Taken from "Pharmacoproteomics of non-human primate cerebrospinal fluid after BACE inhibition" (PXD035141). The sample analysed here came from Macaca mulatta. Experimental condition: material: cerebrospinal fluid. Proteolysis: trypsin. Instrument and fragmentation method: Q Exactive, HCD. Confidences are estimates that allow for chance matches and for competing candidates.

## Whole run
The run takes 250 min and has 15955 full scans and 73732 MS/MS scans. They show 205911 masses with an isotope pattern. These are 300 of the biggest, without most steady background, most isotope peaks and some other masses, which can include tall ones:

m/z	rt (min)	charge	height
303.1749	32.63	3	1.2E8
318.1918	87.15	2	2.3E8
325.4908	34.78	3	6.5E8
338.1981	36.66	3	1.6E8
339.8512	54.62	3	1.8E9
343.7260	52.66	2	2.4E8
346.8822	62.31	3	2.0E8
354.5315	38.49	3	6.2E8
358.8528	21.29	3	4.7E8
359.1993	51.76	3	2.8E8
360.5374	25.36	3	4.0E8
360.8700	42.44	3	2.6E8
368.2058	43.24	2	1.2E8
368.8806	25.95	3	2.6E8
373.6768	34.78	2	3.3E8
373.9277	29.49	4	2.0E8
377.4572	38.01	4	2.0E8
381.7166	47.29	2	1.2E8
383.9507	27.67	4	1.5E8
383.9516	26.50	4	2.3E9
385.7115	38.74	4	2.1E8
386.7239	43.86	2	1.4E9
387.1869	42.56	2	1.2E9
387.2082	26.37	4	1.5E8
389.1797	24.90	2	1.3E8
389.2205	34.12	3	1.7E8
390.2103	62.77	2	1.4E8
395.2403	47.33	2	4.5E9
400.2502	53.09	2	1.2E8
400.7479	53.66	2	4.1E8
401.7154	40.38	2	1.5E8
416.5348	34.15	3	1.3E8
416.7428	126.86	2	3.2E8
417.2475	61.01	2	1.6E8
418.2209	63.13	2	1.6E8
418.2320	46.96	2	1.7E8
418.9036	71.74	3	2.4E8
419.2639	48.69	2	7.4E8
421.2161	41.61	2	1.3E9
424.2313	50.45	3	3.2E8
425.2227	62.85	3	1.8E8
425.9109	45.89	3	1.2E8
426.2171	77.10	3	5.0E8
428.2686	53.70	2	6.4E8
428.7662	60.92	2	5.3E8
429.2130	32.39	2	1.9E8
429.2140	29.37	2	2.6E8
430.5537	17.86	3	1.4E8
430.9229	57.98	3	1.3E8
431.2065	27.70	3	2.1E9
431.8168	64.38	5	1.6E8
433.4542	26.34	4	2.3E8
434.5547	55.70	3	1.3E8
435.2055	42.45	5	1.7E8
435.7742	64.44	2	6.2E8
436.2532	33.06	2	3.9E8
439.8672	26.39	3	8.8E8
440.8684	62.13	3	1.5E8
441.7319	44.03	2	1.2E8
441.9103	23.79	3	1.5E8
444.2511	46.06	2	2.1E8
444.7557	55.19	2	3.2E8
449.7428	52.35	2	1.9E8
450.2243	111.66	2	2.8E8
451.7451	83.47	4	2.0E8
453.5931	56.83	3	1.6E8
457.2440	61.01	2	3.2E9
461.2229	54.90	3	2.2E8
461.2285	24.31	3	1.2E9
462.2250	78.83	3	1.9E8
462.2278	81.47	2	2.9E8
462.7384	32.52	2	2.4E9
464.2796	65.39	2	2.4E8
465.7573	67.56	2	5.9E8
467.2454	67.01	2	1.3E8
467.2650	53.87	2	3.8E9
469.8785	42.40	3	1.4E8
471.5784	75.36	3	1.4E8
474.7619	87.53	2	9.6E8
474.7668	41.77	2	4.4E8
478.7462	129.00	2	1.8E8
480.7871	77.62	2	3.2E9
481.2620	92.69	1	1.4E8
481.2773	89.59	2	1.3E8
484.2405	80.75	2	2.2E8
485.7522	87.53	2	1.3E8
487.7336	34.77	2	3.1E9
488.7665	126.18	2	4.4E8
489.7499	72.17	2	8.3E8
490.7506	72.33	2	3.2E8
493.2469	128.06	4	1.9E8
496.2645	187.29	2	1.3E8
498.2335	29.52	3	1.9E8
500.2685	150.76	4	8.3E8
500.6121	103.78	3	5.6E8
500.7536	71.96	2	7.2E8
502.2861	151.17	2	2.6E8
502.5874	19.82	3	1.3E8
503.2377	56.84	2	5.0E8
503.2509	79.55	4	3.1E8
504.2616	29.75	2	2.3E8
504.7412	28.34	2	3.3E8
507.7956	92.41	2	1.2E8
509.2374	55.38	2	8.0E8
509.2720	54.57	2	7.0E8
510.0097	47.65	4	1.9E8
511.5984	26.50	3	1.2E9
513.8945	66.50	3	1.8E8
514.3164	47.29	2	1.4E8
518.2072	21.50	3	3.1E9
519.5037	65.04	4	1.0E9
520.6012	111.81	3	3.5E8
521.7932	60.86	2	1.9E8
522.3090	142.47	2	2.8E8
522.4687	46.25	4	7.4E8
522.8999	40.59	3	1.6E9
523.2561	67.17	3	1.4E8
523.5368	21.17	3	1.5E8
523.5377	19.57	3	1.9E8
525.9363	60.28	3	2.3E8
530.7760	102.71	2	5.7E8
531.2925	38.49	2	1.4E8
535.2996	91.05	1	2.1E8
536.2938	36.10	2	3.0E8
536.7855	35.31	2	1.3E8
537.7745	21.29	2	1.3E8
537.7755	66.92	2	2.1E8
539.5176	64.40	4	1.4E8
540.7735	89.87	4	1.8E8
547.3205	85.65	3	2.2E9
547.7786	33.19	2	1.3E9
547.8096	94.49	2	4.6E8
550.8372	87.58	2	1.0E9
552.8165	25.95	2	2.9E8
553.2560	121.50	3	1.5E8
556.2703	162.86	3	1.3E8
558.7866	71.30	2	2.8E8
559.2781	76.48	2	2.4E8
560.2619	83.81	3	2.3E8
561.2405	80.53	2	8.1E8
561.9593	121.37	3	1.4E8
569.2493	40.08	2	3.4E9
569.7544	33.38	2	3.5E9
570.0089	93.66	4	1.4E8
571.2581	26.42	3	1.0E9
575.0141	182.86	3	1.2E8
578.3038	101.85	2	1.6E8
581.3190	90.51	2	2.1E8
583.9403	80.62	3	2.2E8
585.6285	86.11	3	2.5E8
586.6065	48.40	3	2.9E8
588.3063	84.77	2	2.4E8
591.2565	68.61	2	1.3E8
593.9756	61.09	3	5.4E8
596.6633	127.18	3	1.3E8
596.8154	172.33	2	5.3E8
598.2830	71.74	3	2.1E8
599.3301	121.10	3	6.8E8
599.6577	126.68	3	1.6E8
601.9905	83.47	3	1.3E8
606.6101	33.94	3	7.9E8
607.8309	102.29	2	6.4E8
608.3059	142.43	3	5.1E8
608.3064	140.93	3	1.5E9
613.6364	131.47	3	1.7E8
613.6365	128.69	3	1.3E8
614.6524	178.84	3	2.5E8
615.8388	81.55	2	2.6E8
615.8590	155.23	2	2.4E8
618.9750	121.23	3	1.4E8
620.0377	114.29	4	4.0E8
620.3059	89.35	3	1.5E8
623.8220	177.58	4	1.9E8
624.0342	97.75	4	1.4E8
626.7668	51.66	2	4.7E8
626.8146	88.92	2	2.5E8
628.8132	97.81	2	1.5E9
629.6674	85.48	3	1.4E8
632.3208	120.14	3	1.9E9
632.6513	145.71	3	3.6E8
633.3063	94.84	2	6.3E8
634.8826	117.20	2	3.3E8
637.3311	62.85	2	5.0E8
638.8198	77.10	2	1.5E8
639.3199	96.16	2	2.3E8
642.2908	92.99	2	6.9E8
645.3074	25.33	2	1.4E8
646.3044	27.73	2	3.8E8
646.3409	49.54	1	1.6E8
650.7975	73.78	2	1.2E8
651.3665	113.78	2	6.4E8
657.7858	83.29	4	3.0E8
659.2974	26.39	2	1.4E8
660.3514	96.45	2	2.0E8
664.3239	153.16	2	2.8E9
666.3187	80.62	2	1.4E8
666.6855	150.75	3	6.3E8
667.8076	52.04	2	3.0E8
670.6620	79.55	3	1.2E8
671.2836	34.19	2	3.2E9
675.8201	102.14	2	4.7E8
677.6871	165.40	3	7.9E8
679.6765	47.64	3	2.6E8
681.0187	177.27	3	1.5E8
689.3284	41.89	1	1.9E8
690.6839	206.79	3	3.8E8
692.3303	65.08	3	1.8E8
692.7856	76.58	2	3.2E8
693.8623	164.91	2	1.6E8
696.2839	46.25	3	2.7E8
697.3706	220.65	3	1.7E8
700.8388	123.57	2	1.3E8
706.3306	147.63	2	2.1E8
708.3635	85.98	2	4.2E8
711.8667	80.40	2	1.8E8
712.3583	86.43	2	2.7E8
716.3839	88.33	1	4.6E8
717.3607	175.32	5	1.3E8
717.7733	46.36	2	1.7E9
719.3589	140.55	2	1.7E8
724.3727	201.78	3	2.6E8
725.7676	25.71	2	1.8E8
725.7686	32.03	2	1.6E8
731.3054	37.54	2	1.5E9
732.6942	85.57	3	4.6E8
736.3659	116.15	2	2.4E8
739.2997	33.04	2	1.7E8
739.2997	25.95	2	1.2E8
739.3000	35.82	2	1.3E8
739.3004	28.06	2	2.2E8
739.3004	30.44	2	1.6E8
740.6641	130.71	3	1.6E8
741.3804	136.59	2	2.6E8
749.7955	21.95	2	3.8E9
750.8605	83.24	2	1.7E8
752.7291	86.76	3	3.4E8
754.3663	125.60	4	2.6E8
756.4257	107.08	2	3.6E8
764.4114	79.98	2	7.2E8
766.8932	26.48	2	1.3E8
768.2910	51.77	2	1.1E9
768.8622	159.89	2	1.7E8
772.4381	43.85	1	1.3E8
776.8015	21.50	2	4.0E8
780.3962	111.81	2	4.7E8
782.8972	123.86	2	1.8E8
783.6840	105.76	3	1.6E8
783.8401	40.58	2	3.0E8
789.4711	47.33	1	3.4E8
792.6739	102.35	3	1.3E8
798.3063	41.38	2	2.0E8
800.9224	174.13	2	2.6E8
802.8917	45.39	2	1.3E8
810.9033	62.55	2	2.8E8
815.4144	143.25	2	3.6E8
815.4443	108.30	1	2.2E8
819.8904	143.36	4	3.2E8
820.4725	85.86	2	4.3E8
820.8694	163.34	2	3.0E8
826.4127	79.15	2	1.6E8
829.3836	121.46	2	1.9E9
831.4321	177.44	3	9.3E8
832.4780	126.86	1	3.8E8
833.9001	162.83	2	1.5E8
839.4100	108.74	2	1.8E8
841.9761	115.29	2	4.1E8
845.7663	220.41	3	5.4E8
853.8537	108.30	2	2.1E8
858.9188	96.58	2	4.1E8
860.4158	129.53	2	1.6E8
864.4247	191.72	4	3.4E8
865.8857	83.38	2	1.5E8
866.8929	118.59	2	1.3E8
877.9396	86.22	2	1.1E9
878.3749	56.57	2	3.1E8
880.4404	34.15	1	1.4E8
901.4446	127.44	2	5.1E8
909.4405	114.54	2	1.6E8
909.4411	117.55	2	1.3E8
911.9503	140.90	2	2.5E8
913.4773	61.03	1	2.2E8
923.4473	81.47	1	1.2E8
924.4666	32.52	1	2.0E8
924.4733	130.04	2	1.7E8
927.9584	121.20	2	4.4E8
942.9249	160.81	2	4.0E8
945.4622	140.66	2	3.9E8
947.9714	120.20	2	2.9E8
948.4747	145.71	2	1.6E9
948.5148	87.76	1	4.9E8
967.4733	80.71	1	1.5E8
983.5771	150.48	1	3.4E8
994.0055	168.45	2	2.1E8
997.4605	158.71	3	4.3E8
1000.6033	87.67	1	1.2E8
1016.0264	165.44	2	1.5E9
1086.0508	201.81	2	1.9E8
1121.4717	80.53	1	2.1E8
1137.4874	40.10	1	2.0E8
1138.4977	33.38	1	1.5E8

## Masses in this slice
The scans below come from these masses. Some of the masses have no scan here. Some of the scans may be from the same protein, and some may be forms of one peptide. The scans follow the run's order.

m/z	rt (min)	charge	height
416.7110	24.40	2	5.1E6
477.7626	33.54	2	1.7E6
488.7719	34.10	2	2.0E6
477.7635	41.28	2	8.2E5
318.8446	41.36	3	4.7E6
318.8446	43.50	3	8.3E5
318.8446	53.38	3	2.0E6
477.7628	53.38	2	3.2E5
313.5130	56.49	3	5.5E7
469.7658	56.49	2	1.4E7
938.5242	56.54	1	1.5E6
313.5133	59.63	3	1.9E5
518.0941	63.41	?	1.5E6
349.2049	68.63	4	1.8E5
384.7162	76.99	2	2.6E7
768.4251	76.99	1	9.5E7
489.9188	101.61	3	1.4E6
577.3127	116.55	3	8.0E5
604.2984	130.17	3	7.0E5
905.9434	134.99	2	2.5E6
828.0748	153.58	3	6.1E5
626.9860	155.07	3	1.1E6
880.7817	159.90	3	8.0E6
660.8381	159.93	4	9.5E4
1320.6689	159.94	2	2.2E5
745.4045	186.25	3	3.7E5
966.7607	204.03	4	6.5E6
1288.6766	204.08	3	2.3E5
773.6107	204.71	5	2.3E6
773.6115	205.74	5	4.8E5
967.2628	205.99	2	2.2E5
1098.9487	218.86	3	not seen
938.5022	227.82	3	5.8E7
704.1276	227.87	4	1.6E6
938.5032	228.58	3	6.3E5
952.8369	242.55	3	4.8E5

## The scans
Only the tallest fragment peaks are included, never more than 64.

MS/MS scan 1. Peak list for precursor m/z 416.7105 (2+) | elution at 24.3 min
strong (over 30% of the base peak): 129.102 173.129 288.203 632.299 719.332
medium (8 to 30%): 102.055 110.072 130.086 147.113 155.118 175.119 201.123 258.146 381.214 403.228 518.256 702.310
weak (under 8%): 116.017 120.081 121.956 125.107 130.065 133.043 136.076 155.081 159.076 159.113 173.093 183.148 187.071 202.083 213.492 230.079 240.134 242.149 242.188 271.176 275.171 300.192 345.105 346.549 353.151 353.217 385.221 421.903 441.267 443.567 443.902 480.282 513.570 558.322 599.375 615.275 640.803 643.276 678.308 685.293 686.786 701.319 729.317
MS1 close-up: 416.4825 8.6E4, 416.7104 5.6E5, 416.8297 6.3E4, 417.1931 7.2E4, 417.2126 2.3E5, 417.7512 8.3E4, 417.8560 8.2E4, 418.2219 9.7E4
Peptide: LSNDDLR (very strong, 99%)
From: Angiotensinogen (AGT, G7MFR4)
Peak identities:
a2	173.13
y1	175.12
b2	201.12
internal-SN	202.08
internal-ND	230.08
y2-NH3	271.18
y2	288.20
internal-NDD	345.11
y3-H2O	385.22
y3	403.23
y4	518.26
y5-NH3	615.28
y5	632.30
y6-H2O	701.32
y6-NH3	702.31
y6	719.33

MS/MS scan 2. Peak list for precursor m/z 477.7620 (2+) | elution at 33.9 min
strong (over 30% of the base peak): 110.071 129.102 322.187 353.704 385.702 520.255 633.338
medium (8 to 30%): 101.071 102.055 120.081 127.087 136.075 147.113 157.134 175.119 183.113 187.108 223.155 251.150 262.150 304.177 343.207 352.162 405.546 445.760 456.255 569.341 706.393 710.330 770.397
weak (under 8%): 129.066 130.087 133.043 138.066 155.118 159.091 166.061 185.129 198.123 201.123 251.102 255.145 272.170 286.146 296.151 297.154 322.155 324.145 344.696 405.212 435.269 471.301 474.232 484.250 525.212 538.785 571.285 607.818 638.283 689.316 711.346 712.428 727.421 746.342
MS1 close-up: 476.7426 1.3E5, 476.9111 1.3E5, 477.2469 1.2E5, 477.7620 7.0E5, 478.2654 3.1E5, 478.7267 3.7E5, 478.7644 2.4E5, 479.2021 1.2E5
Peptide: AIHLTM(ox)PR (strong, 95%)
From: Angiotensinogen (AGT, G7MFR4)
Peak identities:
H immonium	110.07
a2	157.13
y1	175.12
b2	185.13
internal-IH-CO	223.16
internal-IH	251.15
y2-NH3	255.15
y2	272.17
b3-H2O	304.18
b3	322.19
y6-CH4SO++	353.70
y6++	385.70
b4	435.27
p-CH4SO++	445.76
y4-CH4SO	456.26
y4	520.26
y5-CH4SO	569.34
y5	633.34
y6	770.40

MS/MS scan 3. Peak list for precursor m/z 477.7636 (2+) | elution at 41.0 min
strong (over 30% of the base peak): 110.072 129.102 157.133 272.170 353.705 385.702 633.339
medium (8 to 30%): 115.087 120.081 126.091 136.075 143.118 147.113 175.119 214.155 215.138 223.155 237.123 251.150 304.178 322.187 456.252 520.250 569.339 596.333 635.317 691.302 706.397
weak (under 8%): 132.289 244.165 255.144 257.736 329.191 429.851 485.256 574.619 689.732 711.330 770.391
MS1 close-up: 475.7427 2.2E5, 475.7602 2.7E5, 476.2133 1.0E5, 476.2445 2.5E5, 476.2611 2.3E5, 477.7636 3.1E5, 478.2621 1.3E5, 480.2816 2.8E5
The same precursor as scan 2, but 7 min later. Recurring here: that scan's b3, y1, y2, y4, y5, y6 and y6++.
Peptide: AIHLTM(ox)PR (very strong, 98%)
From: Angiotensinogen (AGT, G7MFR4)
Peak identities:
H immonium	110.07
a2	157.13
y1	175.12
internal-LT	215.14
internal-IH-CO	223.16
internal-IH	251.15
y2-NH3	255.14
y2	272.17
b3-H2O	304.18
b3	322.19
y6-CH4SO++	353.71
y6++	385.70
y4	520.25
y5-CH4SO	569.34
y5	633.34
y6-CH4SO	706.40
y6	770.39

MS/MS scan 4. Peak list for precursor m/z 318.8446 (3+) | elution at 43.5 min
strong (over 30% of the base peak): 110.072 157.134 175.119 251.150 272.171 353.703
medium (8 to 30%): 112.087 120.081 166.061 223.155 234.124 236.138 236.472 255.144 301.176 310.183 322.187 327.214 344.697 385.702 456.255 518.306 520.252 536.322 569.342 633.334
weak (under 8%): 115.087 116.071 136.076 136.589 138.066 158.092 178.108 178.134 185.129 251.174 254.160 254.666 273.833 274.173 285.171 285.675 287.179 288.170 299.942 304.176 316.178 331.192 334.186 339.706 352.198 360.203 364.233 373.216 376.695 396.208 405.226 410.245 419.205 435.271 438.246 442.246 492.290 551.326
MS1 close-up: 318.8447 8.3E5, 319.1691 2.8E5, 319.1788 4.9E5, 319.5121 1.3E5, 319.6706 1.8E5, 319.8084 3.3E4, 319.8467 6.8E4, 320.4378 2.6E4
The same neutral mass as scan 3, in a different charge state, but 3 min later. The peaks in common include scan 3's b3, y1, y2, y4, y5 and y6++.
Peptide: AIHLTM(ox)PR (very strong, 99%)
From: Angiotensinogen (AGT, G7MFR4)
Peak identities:
H immonium	110.07
R-NH3 immonium	112.09
y2++	136.59
a2	157.13
y1-NH3	158.09
y1	175.12
b2	185.13
internal-IH-CO	223.16
internal-IH	251.15
y2-H2O	254.16
y2-NH3	255.14
y2	272.17
b3-H2O	304.18
b3	322.19
internal-HLT-H2O	334.19
internal-HLT	352.20
y6-CH4SO++	353.70
internal-IHL	364.23
y6-H2O++	376.70
y6++	385.70
y7-CH4SO++	410.25
y3	419.21
b4	435.27
y7++	442.25
y4-CH4SO	456.26
b5-H2O	518.31
y4	520.25
b5	536.32
y5-CH4SO	569.34
y5	633.33

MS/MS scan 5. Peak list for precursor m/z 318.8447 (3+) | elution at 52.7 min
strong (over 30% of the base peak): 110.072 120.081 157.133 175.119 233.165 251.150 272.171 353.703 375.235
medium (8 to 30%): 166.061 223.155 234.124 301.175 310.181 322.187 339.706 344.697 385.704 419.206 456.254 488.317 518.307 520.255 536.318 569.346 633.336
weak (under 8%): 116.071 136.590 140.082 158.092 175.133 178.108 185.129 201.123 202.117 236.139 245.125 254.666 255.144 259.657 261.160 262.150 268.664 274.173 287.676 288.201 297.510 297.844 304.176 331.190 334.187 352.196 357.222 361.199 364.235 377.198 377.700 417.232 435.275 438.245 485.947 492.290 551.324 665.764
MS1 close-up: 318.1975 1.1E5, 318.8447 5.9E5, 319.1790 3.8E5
Same precursor as scan 4, but 9 min later. Recurring here: scan 4's b5, y1, y2, y2++, y3, y4, y5 and y6++.
Peptide: AIHLTM(ox)PR (very strong, 99%)
From: Angiotensinogen (AGT, G7MFR4)
Peak identities:
H immonium	110.07
y2++	136.59
a2	157.13
y1-NH3	158.09
y1	175.12
b2	185.13
internal-IH-CO	223.16
internal-IH	251.15
y2-NH3	255.14
b5-H2O++	259.66
b5++	268.66
y2	272.17
p-CH4SO+++	297.51
p-CH4SO+++ iso1	297.84
b3-H2O	304.18
b3	322.19
internal-HLT-H2O	334.19
internal-HLT	352.20
y6-CH4SO++	353.70
internal-IHL	364.24
y6++	385.70
y3	419.21
b4	435.28
y4-CH4SO	456.25
b5-H2O	518.31
y4	520.26
b5	536.32
y5	633.34

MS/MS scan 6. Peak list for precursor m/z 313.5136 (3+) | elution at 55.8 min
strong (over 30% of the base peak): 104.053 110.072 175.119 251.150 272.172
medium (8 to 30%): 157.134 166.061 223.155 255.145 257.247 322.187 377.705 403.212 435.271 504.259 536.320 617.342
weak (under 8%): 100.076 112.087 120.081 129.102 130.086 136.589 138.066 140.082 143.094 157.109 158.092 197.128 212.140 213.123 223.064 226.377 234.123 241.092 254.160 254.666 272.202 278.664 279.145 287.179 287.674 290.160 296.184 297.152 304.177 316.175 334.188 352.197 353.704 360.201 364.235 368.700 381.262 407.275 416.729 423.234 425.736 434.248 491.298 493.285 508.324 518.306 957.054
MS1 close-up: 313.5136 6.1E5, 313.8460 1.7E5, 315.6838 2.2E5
Relative to scan 2, the neutral mass is about 15.99 Da lighter. Shared peaks include scan 2's b3, b4, y1 and y2. Moved by the same mass, divided by the ion's charge: scan 2's y4 to 504.26, y5 to 617.34, y6++ to 377.71.
Peptide: AIHLTMPR (very strong, 99%)
From: Angiotensinogen (AGT, G7MFR4)
Peak identities:
M immonium	104.05
H immonium	110.07
R-NH3 immonium	112.09
y2++	136.59
y1-H2O	157.11
a2	157.13
y1-NH3	158.09
y1	175.12
internal-IH-CO	223.16
internal-IH	251.15
y2-H2O	254.16
y2-NH3	255.15
y2	272.17
b3-H2O	304.18
b3	322.19
internal-HLT-H2O	334.19
internal-HLT	352.20
internal-IHL	364.24
y6-H2O++	368.70
y6++	377.71
y3	403.21
a4	407.28
y7-NH3++	425.74
y7++	434.25
b4	435.27
y4	504.26
a5	508.32
b5-H2O	518.31
b5	536.32
y5	617.34

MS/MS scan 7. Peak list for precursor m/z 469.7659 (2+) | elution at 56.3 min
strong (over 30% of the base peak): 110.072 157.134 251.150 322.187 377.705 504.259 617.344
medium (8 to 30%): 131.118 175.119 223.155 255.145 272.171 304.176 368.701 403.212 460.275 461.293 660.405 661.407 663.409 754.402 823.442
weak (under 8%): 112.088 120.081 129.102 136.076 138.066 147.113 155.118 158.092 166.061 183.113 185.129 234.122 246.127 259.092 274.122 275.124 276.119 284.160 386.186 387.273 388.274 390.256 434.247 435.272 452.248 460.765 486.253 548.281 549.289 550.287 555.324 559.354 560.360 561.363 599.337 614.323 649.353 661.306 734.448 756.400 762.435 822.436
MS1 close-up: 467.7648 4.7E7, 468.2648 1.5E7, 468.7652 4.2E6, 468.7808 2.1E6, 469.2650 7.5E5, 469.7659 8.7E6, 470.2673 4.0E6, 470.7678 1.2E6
The same neutral mass as scan 6, in a different charge state and at about the same time. Shared peaks include that scan's b4, y1, y2, y3, y4, y5, y6++ and y7++.
Peptide: AIHLTMPR (very strong, 99%)
From: Angiotensinogen (AGT, G7MFR4)
Peak identities:
H immonium	110.07
R-NH3 immonium	112.09
a2	157.13
y1-NH3	158.09
y1	175.12
b2	185.13
internal-IH-CO	223.16
internal-IH	251.15
y2-NH3	255.15
y2	272.17
b3-H2O	304.18
b3	322.19
y6-H2O++	368.70
y6++	377.71
y3-NH3	386.19
y3	403.21
y7++	434.25
b4	435.27
p-H2O++	460.77
y4-H2O	486.25
y4	504.26
y5-H2O	599.34
y5	617.34
b6-H2O	649.35
y6	754.40

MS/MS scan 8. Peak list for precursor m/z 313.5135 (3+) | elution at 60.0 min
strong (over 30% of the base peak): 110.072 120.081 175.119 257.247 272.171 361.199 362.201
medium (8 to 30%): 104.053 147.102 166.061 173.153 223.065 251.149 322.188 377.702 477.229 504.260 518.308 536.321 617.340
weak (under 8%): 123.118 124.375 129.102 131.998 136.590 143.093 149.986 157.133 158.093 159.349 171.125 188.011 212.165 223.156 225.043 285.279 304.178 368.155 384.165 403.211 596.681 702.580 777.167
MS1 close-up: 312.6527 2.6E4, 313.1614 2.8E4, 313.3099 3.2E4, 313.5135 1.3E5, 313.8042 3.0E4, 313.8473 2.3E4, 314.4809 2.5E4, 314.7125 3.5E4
The same precursor as scan 6, but 4 min later. Recurring here: scan 6's b5, y1, y2, y2++, y3, y4, y5 and y6++.
Peptide: AIHLTMPR (very strong, 99%)
From: Angiotensinogen (AGT, G7MFR4)
Peak identities:
M immonium	104.05
H immonium	110.07
y2++	136.59
a2	157.13
y1-NH3	158.09
y1	175.12
internal-IH-CO	223.16
internal-IH	251.15
y2	272.17
b3-H2O	304.18
b3	322.19
y6++	377.70
y3	403.21
y4	504.26
b5-H2O	518.31
b5	536.32
y5	617.34

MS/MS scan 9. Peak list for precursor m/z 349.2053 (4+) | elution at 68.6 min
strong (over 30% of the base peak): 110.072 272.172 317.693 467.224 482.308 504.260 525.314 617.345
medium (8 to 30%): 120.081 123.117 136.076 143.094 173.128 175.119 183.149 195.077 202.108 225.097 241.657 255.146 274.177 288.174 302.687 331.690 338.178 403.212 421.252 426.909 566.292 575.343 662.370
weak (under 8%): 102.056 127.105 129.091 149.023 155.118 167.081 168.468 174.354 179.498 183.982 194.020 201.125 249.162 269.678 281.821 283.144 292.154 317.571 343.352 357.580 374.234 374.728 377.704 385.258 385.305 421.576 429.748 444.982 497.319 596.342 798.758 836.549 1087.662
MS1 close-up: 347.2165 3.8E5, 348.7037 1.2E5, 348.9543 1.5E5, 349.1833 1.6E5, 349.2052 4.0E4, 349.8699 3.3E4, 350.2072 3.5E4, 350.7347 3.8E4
Peptide: LSPRAIHLTMPR with an M+2 precursor (very strong, 99%)
From: Angiotensinogen (AGT, G7MFR4)
Peak identities:
H immonium	110.07
a2	173.13
y1	175.12
b2	201.13
y3++	202.11
y2-NH3	255.15
y2	272.17
y6++	377.70
y3	403.21
y11+++	426.91
a5	497.32
y4	504.26
b5	525.31
internal-PRAIH	575.34
y10++	596.34
y5	617.35

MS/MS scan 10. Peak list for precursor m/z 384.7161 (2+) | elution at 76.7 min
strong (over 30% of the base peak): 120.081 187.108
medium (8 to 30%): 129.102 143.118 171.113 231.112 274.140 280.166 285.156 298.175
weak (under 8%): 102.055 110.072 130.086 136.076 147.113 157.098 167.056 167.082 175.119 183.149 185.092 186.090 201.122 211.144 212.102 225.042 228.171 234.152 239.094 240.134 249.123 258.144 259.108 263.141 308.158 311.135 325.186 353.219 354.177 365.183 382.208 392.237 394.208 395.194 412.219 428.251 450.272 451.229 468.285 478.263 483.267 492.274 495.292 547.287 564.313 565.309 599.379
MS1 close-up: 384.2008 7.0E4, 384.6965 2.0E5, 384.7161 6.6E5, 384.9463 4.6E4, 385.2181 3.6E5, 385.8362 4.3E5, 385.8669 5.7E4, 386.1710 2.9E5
Peptide: VANPLSPA (very strong, 99%)
From: Angiotensinogen (AGT, G7MFR4)
Peak identities:
a2	143.12
internal-SP-CO	157.10
internal-SP-H2O	167.08
b2	171.11
internal-PL-CO	183.15
internal-SP	185.09
y2	187.11
internal-LS	201.12
internal-PL	211.14
internal-NP	212.10
y3	274.14
internal-PLS-H2O	280.17
b3	285.16
internal-PLS	298.18
internal-NPL	325.19
b4-NH3	365.18
b4	382.21
internal-NPLS	412.22
b5-NH3	478.26
b5	495.29
b6-H2O	564.31

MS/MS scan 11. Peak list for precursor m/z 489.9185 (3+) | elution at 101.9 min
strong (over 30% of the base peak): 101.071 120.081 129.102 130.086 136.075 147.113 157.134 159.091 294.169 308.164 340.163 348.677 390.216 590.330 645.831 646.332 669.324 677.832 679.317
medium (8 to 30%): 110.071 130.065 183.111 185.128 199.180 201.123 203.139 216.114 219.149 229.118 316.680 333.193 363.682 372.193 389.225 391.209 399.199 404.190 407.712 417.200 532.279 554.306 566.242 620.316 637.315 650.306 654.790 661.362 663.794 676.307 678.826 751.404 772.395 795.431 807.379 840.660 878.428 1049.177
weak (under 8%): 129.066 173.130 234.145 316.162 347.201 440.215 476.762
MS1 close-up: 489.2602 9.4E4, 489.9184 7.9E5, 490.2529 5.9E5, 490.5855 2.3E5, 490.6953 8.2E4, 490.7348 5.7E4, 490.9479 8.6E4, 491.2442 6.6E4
Peptide: IDRFM(ox)QAVTGWK (very strong, 99%)
From: Angiotensinogen (AGT, G7MFR4)
Peak identities:
Q immonium	101.07
F immonium	120.08
y1-H2O	129.10
y1-NH3	130.09
y1	147.11
W immonium	159.09
a2	201.12
b2	229.12
y2-NH3	316.16
y2	333.19
b5++	340.16
y3	390.22
b6++	404.19
b4	532.28
internal-DRFM(ox)	566.24
y5	590.33
y10++	620.32
y11-CH4SO++	645.83
y11-CH4SO++ iso1	646.33
y6	661.36
y11-NH3++	669.32
y11++	677.83
b5	679.32
y7-NH3	772.40
b6	807.38
b7	878.43

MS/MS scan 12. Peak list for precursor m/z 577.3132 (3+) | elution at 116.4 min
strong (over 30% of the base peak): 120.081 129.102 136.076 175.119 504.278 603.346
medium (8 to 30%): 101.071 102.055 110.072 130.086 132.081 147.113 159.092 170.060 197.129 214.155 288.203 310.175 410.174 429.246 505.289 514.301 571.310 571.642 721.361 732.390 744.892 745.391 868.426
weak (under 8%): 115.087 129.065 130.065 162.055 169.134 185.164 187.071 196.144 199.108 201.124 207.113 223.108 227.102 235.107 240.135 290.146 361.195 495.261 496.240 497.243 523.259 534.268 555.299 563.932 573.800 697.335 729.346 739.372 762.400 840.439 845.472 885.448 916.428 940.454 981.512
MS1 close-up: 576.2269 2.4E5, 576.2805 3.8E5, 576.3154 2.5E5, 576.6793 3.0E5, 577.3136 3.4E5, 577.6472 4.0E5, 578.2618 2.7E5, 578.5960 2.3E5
Peptide: QLNRPEFLEVTLDR (very strong, 99%)
From: Angiotensinogen (AGT, G7MFR4)
Peak identities:
a1	101.07
E immonium	102.06
F immonium	120.08
y1	175.12
internal-PE-CO	199.11
internal-VT	201.12
a2	214.16
internal-PE	227.10
y2	290.15
y4	504.28
p-H2O+++	571.31
p-NH3+++	571.64
y5	603.35
b6-NH3	721.36
y6	732.39
y12++	744.89
y12++ iso1	745.39
y7	845.47
b7-NH3	868.43
b8-NH3	981.51

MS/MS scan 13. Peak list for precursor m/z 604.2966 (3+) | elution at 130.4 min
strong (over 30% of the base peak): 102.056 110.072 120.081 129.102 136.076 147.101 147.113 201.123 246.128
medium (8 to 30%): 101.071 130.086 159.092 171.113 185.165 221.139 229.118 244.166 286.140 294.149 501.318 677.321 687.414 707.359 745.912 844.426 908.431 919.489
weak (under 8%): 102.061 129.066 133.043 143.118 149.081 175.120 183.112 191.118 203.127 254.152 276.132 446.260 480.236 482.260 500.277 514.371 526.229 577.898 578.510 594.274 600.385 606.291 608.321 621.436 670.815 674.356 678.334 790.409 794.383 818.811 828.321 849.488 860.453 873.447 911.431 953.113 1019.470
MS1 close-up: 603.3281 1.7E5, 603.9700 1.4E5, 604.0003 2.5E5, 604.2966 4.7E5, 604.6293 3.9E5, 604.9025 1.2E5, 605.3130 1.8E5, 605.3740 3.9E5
Peptide: VEGLTFQQNSLNWM(ox)K (very strong, 99%)
From: Angiotensinogen (AGT, G7MFR4)
Peak identities:
Q immonium	101.07
E immonium	102.06
F immonium	120.08
y1-H2O	129.10
y1-NH3	130.09
y1	147.11
W immonium	159.09
a2	201.12
b2	229.12
b3	286.14
y2	294.15
y3	480.24
b5-H2O	482.26
b5	500.28
y4	594.27
y5	707.36
y6	794.38
y7	908.43
y8-NH3	1019.47

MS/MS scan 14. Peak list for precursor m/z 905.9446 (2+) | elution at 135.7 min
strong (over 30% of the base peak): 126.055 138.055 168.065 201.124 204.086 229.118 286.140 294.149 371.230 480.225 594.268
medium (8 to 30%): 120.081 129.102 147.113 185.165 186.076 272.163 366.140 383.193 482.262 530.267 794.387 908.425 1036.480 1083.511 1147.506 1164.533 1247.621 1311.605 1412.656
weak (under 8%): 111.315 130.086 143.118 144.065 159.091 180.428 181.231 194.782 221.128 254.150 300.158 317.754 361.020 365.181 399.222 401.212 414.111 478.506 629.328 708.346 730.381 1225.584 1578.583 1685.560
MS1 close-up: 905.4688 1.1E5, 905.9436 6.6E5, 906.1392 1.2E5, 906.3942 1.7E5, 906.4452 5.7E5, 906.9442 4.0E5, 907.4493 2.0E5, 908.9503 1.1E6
Same neutral mass as scan 13, at another charge, but 5 min later. Recurring here: scan 13's b2, b3, y1, y2, y3, y4, y6 and y7.
Peptide: VEGLTFQQNSLNWM(ox)K (very strong, 99%)
From: Angiotensinogen (AGT, G7MFR4)
Peak identities:
F immonium	120.08
y1-H2O	129.10
y1-NH3	130.09
y1	147.11
W immonium	159.09
a2	201.12
b2	229.12
b3	286.14
y2	294.15
a4	371.23
b4	399.22
y3	480.23
b5-H2O	482.26
y4-CH4SO	530.27
y4	594.27
b6-H2O	629.33
y6-CH4SO	730.38
y6	794.39
y7	908.43
y8	1036.48
y9-NH3	1147.51
y9	1164.53
y10	1311.61
y11	1412.66

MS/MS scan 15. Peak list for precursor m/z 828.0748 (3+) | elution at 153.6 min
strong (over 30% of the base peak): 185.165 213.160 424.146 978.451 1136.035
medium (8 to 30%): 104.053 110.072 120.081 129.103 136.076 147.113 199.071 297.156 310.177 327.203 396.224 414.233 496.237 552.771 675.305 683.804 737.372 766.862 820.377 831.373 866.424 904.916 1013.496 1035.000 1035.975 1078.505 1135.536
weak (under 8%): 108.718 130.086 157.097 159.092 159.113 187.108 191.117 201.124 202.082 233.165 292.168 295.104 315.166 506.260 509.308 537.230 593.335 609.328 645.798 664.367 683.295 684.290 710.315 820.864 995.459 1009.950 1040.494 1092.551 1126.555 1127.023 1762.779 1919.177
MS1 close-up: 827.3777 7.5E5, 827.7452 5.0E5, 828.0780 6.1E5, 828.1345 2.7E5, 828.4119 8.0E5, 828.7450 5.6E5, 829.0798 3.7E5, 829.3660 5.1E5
Peptide: VLNSIFFELEADEREPTESTR (very strong, 99%)
From: Angiotensinogen (AGT, G7MFR4)
Peak identities:
F immonium	120.08
a2	185.17
internal-SI	201.12
internal-NS	202.08
b2	213.16
internal-LNS-H2O	297.16
b3-NH3	310.18
internal-LNS	315.17
b3	327.20
b4-H2O	396.22
b4	414.23
b5-H2O	509.31
y9++	552.77
y11++	645.80
y12++	710.32
y13++	766.86
y14++	831.37
y15++	904.92
y16++	978.45
y17++	1035.00
y18++	1078.51
y19-NH3++	1127.02
y19++	1135.54
y19++ iso1	1136.04

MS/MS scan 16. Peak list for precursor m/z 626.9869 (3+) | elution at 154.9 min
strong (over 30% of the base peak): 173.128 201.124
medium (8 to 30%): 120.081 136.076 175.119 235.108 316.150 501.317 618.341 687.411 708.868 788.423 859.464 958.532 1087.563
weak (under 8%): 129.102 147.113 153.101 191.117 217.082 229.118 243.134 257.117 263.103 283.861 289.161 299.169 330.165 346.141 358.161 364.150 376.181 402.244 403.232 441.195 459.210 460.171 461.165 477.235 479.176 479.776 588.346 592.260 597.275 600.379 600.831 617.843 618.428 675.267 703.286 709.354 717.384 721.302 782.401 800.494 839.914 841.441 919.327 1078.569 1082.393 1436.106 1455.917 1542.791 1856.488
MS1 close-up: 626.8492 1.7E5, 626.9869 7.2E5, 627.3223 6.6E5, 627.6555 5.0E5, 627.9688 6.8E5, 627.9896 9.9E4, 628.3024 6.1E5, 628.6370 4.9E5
Peptide: SLDFTDLEVAAEK(cam)IDR (strong, 90%)
From: Angiotensinogen (AGT, G7MFR4)
Peak identities:
F immonium	120.08
a2	173.13
y1	175.12
b2	201.12
internal-TD	217.08
internal-LD	229.12
internal-DF-CO	235.11
internal-LE	243.13
internal-DF	263.10
b3	316.15
internal-TDL	330.17
internal-DFT-H2O	346.14
internal-DLE	358.16
internal-DFT	364.15
y3	403.23
internal-TDLE	459.21
internal-LDFT	477.24
internal-DFTD	479.18
y8++	479.78
y4	588.35
y10++	600.83
y12++	708.87
y5	717.38
y13++	782.40
y6	788.42
y14++	839.91
y7-H2O	841.44
y7	859.46
y8	958.53
y9	1087.56

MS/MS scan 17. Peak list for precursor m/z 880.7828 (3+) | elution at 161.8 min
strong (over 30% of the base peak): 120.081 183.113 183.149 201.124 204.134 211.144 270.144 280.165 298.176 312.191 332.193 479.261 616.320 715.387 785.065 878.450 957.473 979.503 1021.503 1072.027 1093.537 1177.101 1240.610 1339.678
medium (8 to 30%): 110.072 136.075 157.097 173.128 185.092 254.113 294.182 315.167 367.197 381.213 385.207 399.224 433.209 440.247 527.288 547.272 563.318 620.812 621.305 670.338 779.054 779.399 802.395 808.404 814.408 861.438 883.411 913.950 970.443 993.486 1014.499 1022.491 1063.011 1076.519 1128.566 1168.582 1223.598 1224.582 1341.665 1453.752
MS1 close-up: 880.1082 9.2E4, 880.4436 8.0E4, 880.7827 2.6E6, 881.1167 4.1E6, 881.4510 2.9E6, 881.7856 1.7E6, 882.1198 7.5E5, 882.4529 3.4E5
Peptide: ISSPLTGASADSTLVFNTYVHFQGK (very strong, 99%)
From: Angiotensinogen (AGT, G7MFR4)
Peak identities:
H immonium	110.07
F immonium	120.08
Y immonium	136.08
internal-SP-CO	157.10
a2	173.13
b2-H2O	183.11
internal-PL-CO	183.15
internal-SP	185.09
b2	201.12
y2	204.13
internal-PL	211.14
b3-H2O	270.14
internal-SPL-H2O	280.17
internal-PLT-H2O	294.18
internal-SPL	298.18
internal-PLT	312.19
y3-NH3	315.17
y3	332.19
b4-H2O	367.20
b4	385.21
internal-SPLT	399.22
internal-PLTGA	440.25
y4	479.26
y9++	547.27
y5	616.32
y10++	620.81
y11++	670.34
y6	715.39
y22+++	785.07
y7	878.45
y16++	913.95
y17++	957.47
y8	979.50
y19++	1021.50
y20-H2O++	1063.01
y20++	1072.03
y9-NH3	1076.52
y9	1093.54
y21++	1128.57
y22-NH3++	1168.58
y22++	1177.10
y10	1240.61
y11	1339.68

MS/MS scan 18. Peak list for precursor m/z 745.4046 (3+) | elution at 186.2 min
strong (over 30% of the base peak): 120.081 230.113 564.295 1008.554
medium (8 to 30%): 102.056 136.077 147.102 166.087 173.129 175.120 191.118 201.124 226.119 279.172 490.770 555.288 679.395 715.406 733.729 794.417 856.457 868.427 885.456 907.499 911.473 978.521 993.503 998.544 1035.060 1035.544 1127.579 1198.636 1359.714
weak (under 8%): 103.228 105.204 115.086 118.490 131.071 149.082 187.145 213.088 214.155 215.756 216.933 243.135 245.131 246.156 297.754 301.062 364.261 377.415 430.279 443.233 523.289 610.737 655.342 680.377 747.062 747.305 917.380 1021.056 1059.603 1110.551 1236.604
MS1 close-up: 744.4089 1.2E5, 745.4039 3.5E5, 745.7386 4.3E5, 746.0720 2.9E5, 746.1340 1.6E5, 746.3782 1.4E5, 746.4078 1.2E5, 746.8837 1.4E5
Relative to scan 12, the neutral mass is about 504.27 Da heavier. Moved by the same mass: that scan's y1 to 679.40 (y5 here), y2 to 794.42 (y6 here), y4 to 1008.55 (y8 here).
Peptide: QLNRPEFLEVTLDRPFLF (very strong, 99%)
From: Angiotensinogen (AGT, G7MFR4)
Peak identities:
E immonium	102.06
F immonium	120.08
y1	166.09
internal-VT-CO	173.13
internal-VT	201.12
a2	214.16
internal-LE	243.14
y2	279.17
b7++	443.23
b8-H2O++	490.77
y4	523.29
b9-H2O++	555.29
b9++	564.30
b11-H2O++	655.34
y5	679.40
y6	794.42
b14++	856.46
b7-NH3	868.43
b7	885.46
y7	907.50
b16++	978.52
b8	998.54
y8	1008.55
b17++	1035.06
b9-NH3	1110.55
b9	1127.58

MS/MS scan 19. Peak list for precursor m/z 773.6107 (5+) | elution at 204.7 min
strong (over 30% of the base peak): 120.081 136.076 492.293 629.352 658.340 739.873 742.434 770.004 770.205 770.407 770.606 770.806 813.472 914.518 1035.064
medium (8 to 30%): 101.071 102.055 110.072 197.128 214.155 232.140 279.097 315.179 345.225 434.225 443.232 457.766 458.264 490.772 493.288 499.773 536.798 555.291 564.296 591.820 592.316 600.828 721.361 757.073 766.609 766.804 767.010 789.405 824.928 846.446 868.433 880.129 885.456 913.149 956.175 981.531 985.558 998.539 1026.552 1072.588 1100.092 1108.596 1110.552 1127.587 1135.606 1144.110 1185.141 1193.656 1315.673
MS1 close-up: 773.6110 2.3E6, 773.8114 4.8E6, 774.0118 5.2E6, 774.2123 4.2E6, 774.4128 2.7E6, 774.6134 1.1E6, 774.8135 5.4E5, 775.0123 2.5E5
Compared with scan 18, the neutral mass is about 1629.83 Da heavier. The peaks in common include that scan's b7, b7++, b8, b9, b9++ and b17++.
Peptide: QLNRPEFLEVTLDRPFLFAVYDQSATALHFLGR (very strong, 99%)
From: Angiotensinogen (AGT, G7MFR4)
Peak identities:
a1	101.07
E immonium	102.06
H immonium	110.07
F immonium	120.08
Y immonium	136.08
a2	214.16
y2	232.14
internal-YD	279.10
y5++	315.18
y3	345.23
b7-H2O++	434.23
b7++	443.23
y8++	457.77
y8++ iso1	458.26
b8-H2O++	490.77
y4	492.29
y9++	493.29
b8++	499.77
y10++	536.80
b9-H2O++	555.29
b9++	564.30
y11-H2O++	591.82
b5-NH3	592.32
y11++	600.83
y5	629.35
y12++	658.34
b6-NH3	721.36
y13++	739.87
y6	742.43
p-H2O^5	770.00
p-NH3^5	770.21
y20+++	770.41
y14++	789.41
y7	813.47
y15++	824.93
y22+++	846.45
b7-NH3	868.43
y23+++	880.13
b7	885.46
y24+++	913.15
y8	914.52
y25+++	956.18
y9	985.56
b8	998.54
b17-NH3++	1026.55
b17++	1035.06
y10	1072.59
b18-NH3++	1100.09
b18++	1108.60
b9-NH3	1110.55
b9	1127.59
b19-NH3++	1135.61
b19++	1144.11
b20-NH3++	1185.14
b20++	1193.66
y12	1315.67

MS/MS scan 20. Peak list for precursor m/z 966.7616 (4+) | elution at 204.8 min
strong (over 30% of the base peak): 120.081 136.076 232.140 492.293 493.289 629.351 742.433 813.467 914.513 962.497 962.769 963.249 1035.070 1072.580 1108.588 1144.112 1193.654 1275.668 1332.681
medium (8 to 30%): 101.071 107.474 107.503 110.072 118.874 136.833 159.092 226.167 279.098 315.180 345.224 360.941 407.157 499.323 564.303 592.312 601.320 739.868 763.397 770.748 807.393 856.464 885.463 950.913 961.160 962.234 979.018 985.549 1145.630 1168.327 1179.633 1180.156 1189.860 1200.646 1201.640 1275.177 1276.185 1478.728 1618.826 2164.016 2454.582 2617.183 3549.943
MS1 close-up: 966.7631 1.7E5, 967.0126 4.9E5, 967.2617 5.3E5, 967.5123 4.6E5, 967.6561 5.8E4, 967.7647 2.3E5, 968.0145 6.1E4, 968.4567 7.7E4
Same neutral mass as scan 19, in a different charge state and at about the same time. The peaks in common include scan 19's y5++, y6, y7, y8, y9, y9++, y10 and y13++.
Peptide: QLNRPEFLEVTLDRPFLFAVYDQSATALHFLGR (very strong, 99%)
From: Angiotensinogen (AGT, G7MFR4)
Peak identities:
a1	101.07
H immonium	110.07
F immonium	120.08
Y immonium	136.08
y2	232.14
internal-YD	279.10
y5++	315.18
y3	345.22
internal-YDQ	407.16
y4	492.29
y9++	493.29
b9++	564.30
b5-NH3	592.31
y5	629.35
y13++	739.87
y6	742.43
y7	813.47
b14++	856.46
b7	885.46
y8	914.51
p-NH3++++	962.50
y9	985.55
b17++	1035.07
y10	1072.58
b18++	1108.59
b19++	1144.11
b20++	1193.65
y11	1200.65
y11 iso1	1201.64
b21++	1275.18
b21++ iso1	1275.67
b22++	1332.68
y13	1478.73

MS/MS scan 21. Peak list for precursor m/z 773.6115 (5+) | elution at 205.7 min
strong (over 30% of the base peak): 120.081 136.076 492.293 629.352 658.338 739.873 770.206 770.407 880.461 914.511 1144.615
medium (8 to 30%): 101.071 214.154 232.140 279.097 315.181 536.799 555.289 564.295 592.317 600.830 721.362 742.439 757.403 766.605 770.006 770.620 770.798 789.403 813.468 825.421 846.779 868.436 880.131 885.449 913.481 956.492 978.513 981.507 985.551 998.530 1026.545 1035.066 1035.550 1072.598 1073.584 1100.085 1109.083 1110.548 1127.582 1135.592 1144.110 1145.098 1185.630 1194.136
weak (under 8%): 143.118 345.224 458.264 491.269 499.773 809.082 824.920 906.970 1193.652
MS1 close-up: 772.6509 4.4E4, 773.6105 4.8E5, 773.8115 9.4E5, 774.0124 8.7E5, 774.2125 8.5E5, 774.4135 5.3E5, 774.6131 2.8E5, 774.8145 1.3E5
Same neutral mass as scan 20, in a different charge state. Recurring here: scan 20's y5, y5++, y6, y7, y8, y9, y10 and y13++.
Peptide: QLNRPEFLEVTLDRPFLFAVYDQSATALHFLGR (very strong, 99%)
From: Angiotensinogen (AGT, G7MFR4)
Peak identities:
a1	101.07
F immonium	120.08
Y immonium	136.08
a2	214.15
y2	232.14
internal-YD	279.10
y5++	315.18
y3	345.22
b8-NH3++	491.27
y4	492.29
b8++	499.77
y10++	536.80
b9-H2O++	555.29
b9++	564.30
b5-NH3	592.32
y11++	600.83
y5	629.35
y12++	658.34
b6-NH3	721.36
y13++	739.87
y6	742.44
p-H2O^5	770.01
p-NH3^5	770.21
y20+++	770.41
y14++	789.40
y7	813.47
y15++	824.92
b7-NH3	868.44
y23+++	880.13
y23+++ iso1	880.46
b7	885.45
y8	914.51
b16++	978.51
b8-NH3	981.51
y9	985.55
b8	998.53
b17-NH3++	1026.55
b17++	1035.07
y10	1072.60
b18-NH3++	1100.09
b9-NH3	1110.55
b9	1127.58
b19-NH3++	1135.59
b19++	1144.11
b19++ iso1	1144.62
b20++	1193.65

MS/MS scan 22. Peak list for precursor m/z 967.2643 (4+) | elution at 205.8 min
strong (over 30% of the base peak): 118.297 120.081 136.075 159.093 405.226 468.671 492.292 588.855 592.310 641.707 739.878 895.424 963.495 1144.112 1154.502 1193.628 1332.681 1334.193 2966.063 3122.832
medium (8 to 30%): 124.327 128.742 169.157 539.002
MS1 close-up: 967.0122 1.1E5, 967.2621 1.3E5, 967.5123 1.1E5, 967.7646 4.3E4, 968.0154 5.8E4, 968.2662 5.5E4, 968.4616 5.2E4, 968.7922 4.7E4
Peptide: QLNRPEFLEVTLDRPFLFAVYDQSATALHFLGR with an M+2 precursor (weak, 60%)
From: Angiotensinogen (AGT, G7MFR4), if the peptide is right
Peak identities:
F immonium	120.08
Y immonium	136.08
y4	492.29
b5-NH3	592.31
y13++	739.88
b19++	1144.11
b20++	1193.63
b22++	1332.68

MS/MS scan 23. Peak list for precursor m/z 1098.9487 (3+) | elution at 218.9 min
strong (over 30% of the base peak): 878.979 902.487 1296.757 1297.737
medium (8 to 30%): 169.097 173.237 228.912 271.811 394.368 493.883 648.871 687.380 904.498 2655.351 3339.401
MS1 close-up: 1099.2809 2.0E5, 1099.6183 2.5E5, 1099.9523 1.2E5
Peptide: LVLRGSYDLQDLLAQAELPAILGTELNLQK (weak, 60%)
From: Angiotensinogen (AGT, G7MFR4), if the peptide is right
Peak identities:
internal-PA	169.10
y12++	648.87
b12++	687.38
b16++	878.98
y8	902.49
b8	904.50
y12	1296.76

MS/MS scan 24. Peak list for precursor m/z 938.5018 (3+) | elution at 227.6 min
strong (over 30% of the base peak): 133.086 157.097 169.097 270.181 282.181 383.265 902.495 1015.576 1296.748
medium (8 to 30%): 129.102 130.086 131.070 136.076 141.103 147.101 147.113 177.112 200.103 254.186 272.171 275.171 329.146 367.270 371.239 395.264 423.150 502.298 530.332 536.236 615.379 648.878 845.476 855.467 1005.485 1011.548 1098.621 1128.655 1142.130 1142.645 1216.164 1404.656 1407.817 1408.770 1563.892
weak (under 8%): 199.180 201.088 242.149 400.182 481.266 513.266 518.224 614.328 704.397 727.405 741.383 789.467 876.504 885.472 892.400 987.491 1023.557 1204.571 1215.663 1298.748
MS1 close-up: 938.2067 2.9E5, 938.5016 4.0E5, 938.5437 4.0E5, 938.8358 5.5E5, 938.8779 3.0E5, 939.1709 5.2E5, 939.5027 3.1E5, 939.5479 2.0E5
Peptide: GSYDLQDLLAQAELPAILGTELNLQK (very strong, 99%)
From: Angiotensinogen (AGT, G7MFR4)
Peak identities:
y1-H2O	129.10
y1-NH3	130.09
Y immonium	136.08
y1	147.11
y2	275.17
internal-LPA	282.18
internal-QAE	329.15
internal-LPAI	395.26
internal-AQAE	400.18
b4	423.15
y4	502.30
b5-H2O	518.22
b5	536.24
y5	615.38
y12++	648.88
y6-NH3	727.41
y7	845.48
y8-NH3	885.47
b8	892.40
y8	902.50
b9-H2O	987.49
b9	1005.49
y9	1015.58
y10	1128.66
b11	1204.57
y12	1296.75
b13	1404.66

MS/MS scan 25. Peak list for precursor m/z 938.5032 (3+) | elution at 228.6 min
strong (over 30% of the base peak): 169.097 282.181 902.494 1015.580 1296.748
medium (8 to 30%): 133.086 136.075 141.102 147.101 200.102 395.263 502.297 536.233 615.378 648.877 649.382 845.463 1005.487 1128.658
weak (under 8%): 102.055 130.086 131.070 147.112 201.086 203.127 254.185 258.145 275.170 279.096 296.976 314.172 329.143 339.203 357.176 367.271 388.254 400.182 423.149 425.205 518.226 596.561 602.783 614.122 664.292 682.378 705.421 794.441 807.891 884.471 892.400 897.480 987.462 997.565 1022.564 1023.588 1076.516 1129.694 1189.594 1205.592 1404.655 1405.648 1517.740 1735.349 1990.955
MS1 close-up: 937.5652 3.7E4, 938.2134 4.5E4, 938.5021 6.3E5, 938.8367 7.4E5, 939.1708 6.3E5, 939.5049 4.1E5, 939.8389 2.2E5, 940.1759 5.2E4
Same precursor as scan 24. The peaks in common include scan 24's y4, y5, y7, y8, y9, y10, y12 and y12++.
Peptide: GSYDLQDLLAQAELPAILGTELNLQK (very strong, 99%)
From: Angiotensinogen (AGT, G7MFR4)
Peak identities:
E immonium	102.06
y1-NH3	130.09
Y immonium	136.08
internal-PA-CO	141.10
y1	147.11
internal-PA	169.10
internal-AQ	200.10
internal-AE	201.09
y2-NH3	258.15
y2	275.17
internal-YD	279.10
internal-LPA	282.18
internal-AEL	314.17
internal-QAE	329.14
internal-DLQ	357.18
y3	388.25
internal-LPAI	395.26
internal-AQAE	400.18
b4	423.15
y4	502.30
b5-H2O	518.23
b5	536.23
y5	615.38
y12++	648.88
y12++ iso1	649.38
b6	664.29
y13++	705.42
y7	845.46
y8-H2O	884.47
b8	892.40
y8	902.49
y9-H2O	997.57
b9	1005.49
y9	1015.58
b10	1076.52
y10	1128.66
y12	1296.75
b13	1404.66
b13 iso1	1405.65
b14	1517.74

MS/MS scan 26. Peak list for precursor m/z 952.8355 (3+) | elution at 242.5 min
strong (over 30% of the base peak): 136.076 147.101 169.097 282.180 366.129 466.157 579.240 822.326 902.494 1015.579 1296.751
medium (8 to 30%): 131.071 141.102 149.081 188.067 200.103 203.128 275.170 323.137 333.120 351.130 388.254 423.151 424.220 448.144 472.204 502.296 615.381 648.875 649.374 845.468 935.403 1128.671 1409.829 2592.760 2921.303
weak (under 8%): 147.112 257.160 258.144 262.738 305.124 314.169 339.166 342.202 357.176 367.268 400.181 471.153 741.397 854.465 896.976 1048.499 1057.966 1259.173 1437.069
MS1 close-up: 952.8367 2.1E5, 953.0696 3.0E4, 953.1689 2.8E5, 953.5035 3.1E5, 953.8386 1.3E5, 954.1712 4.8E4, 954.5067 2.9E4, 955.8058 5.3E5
Relative to scan 25, the neutral mass is about 43.00 Da heavier. Shared peaks include scan 25's y4, y5, y7, y8, y9, y10, y12 and y12++. Shifted by that mass: scan 25's b4 to 466.16, b5 to 579.24, b8 to 935.40, b9 to 1048.50.
Peptide: (carb)-GSYDLQDLLAQAELPAILGTELNLQK (strong, 90%)
From: Angiotensinogen (AGT, G7MFR4)
Peak identities:
Y immonium	136.08
internal-PA-CO	141.10
y1	147.11
internal-PA	169.10
b2	188.07
internal-AQ	200.10
y2-H2O	257.16
y2-NH3	258.14
y2	275.17
internal-LPA	282.18
internal-AEL	314.17
a3	323.14
b3-H2O	333.12
internal-DLL	342.20
b3	351.13
internal-DLQ	357.18
internal-SYD	366.13
y3	388.25
internal-AQAE	400.18
b4-H2O	448.14
b4	466.16
internal-DLQD	472.20
y4	502.30
b5	579.24
y5	615.38
y12++	648.88
b7	822.33
y7	845.47
y8	902.49
b8	935.40
y9	1015.58
b9	1048.50
y10	1128.67
y12	1296.75
y13	1409.83

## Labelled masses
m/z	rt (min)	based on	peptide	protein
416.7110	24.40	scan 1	LSNDDLR	AGT
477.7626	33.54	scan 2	AIHLTM(ox)PR	AGT
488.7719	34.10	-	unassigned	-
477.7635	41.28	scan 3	AIHLTM(ox)PR	AGT
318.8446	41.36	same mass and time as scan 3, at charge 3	AIHLTM(ox)PR	AGT
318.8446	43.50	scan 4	AIHLTM(ox)PR	AGT
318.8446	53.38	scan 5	AIHLTM(ox)PR	AGT
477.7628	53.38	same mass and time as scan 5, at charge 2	AIHLTM(ox)PR	AGT
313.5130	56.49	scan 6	AIHLTMPR	AGT
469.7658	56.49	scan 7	AIHLTMPR	AGT
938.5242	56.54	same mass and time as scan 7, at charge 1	AIHLTMPR	AGT
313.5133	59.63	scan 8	AIHLTMPR	AGT
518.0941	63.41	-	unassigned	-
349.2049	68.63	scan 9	LSPRAIHLTMPR with an M+2 precursor	AGT
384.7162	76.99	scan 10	VANPLSPA	AGT
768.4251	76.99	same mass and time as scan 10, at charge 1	VANPLSPA	AGT
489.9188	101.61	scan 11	IDRFM(ox)QAVTGWK	AGT
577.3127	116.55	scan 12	QLNRPEFLEVTLDR	AGT
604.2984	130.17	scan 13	VEGLTFQQNSLNWM(ox)K	AGT
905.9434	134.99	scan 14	VEGLTFQQNSLNWM(ox)K	AGT
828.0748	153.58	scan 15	VLNSIFFELEADEREPTESTR	AGT
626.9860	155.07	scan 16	SLDFTDLEVAAEK(cam)IDR	AGT
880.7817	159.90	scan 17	ISSPLTGASADSTLVFNTYVHFQGK	AGT
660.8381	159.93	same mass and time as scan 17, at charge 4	ISSPLTGASADSTLVFNTYVHFQGK	AGT
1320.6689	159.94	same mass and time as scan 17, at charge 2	ISSPLTGASADSTLVFNTYVHFQGK	AGT
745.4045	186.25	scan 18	QLNRPEFLEVTLDRPFLF	AGT
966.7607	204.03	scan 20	QLNRPEFLEVTLDRPFLFAVYDQSATALHFLGR	AGT
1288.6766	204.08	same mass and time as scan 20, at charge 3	QLNRPEFLEVTLDRPFLFAVYDQSATALHFLGR	AGT
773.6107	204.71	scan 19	QLNRPEFLEVTLDRPFLFAVYDQSATALHFLGR	AGT
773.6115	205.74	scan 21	QLNRPEFLEVTLDRPFLFAVYDQSATALHFLGR	AGT
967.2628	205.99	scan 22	QLNRPEFLEVTLDRPFLFAVYDQSATALHFLGR with an M+2 precursor (uncertain)	AGT, if the peptide is right
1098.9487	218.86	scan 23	LVLRGSYDLQDLLAQAELPAILGTELNLQK (uncertain)	AGT, if the peptide is right
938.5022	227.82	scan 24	GSYDLQDLLAQAELPAILGTELNLQK	AGT
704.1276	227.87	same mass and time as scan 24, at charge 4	GSYDLQDLLAQAELPAILGTELNLQK	AGT
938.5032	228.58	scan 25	GSYDLQDLLAQAELPAILGTELNLQK	AGT
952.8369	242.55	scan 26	(carb)-GSYDLQDLLAQAELPAILGTELNLQK	AGT

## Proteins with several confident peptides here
- Scans 1, 2, 3, 4, 5, 6, 7, 8, 9, 10, 11, 12, 13, 14, 15, 16, 17, 18, 19, 20, 21, 24, 25 and 26: 13 peptides of Angiotensinogen (AGT, G7MFR4). These scans cover residues 238-287, 356-370, 372-383, 388-420 and 424-485 of its 485 residues. Scans 22 and 23 may belong here too.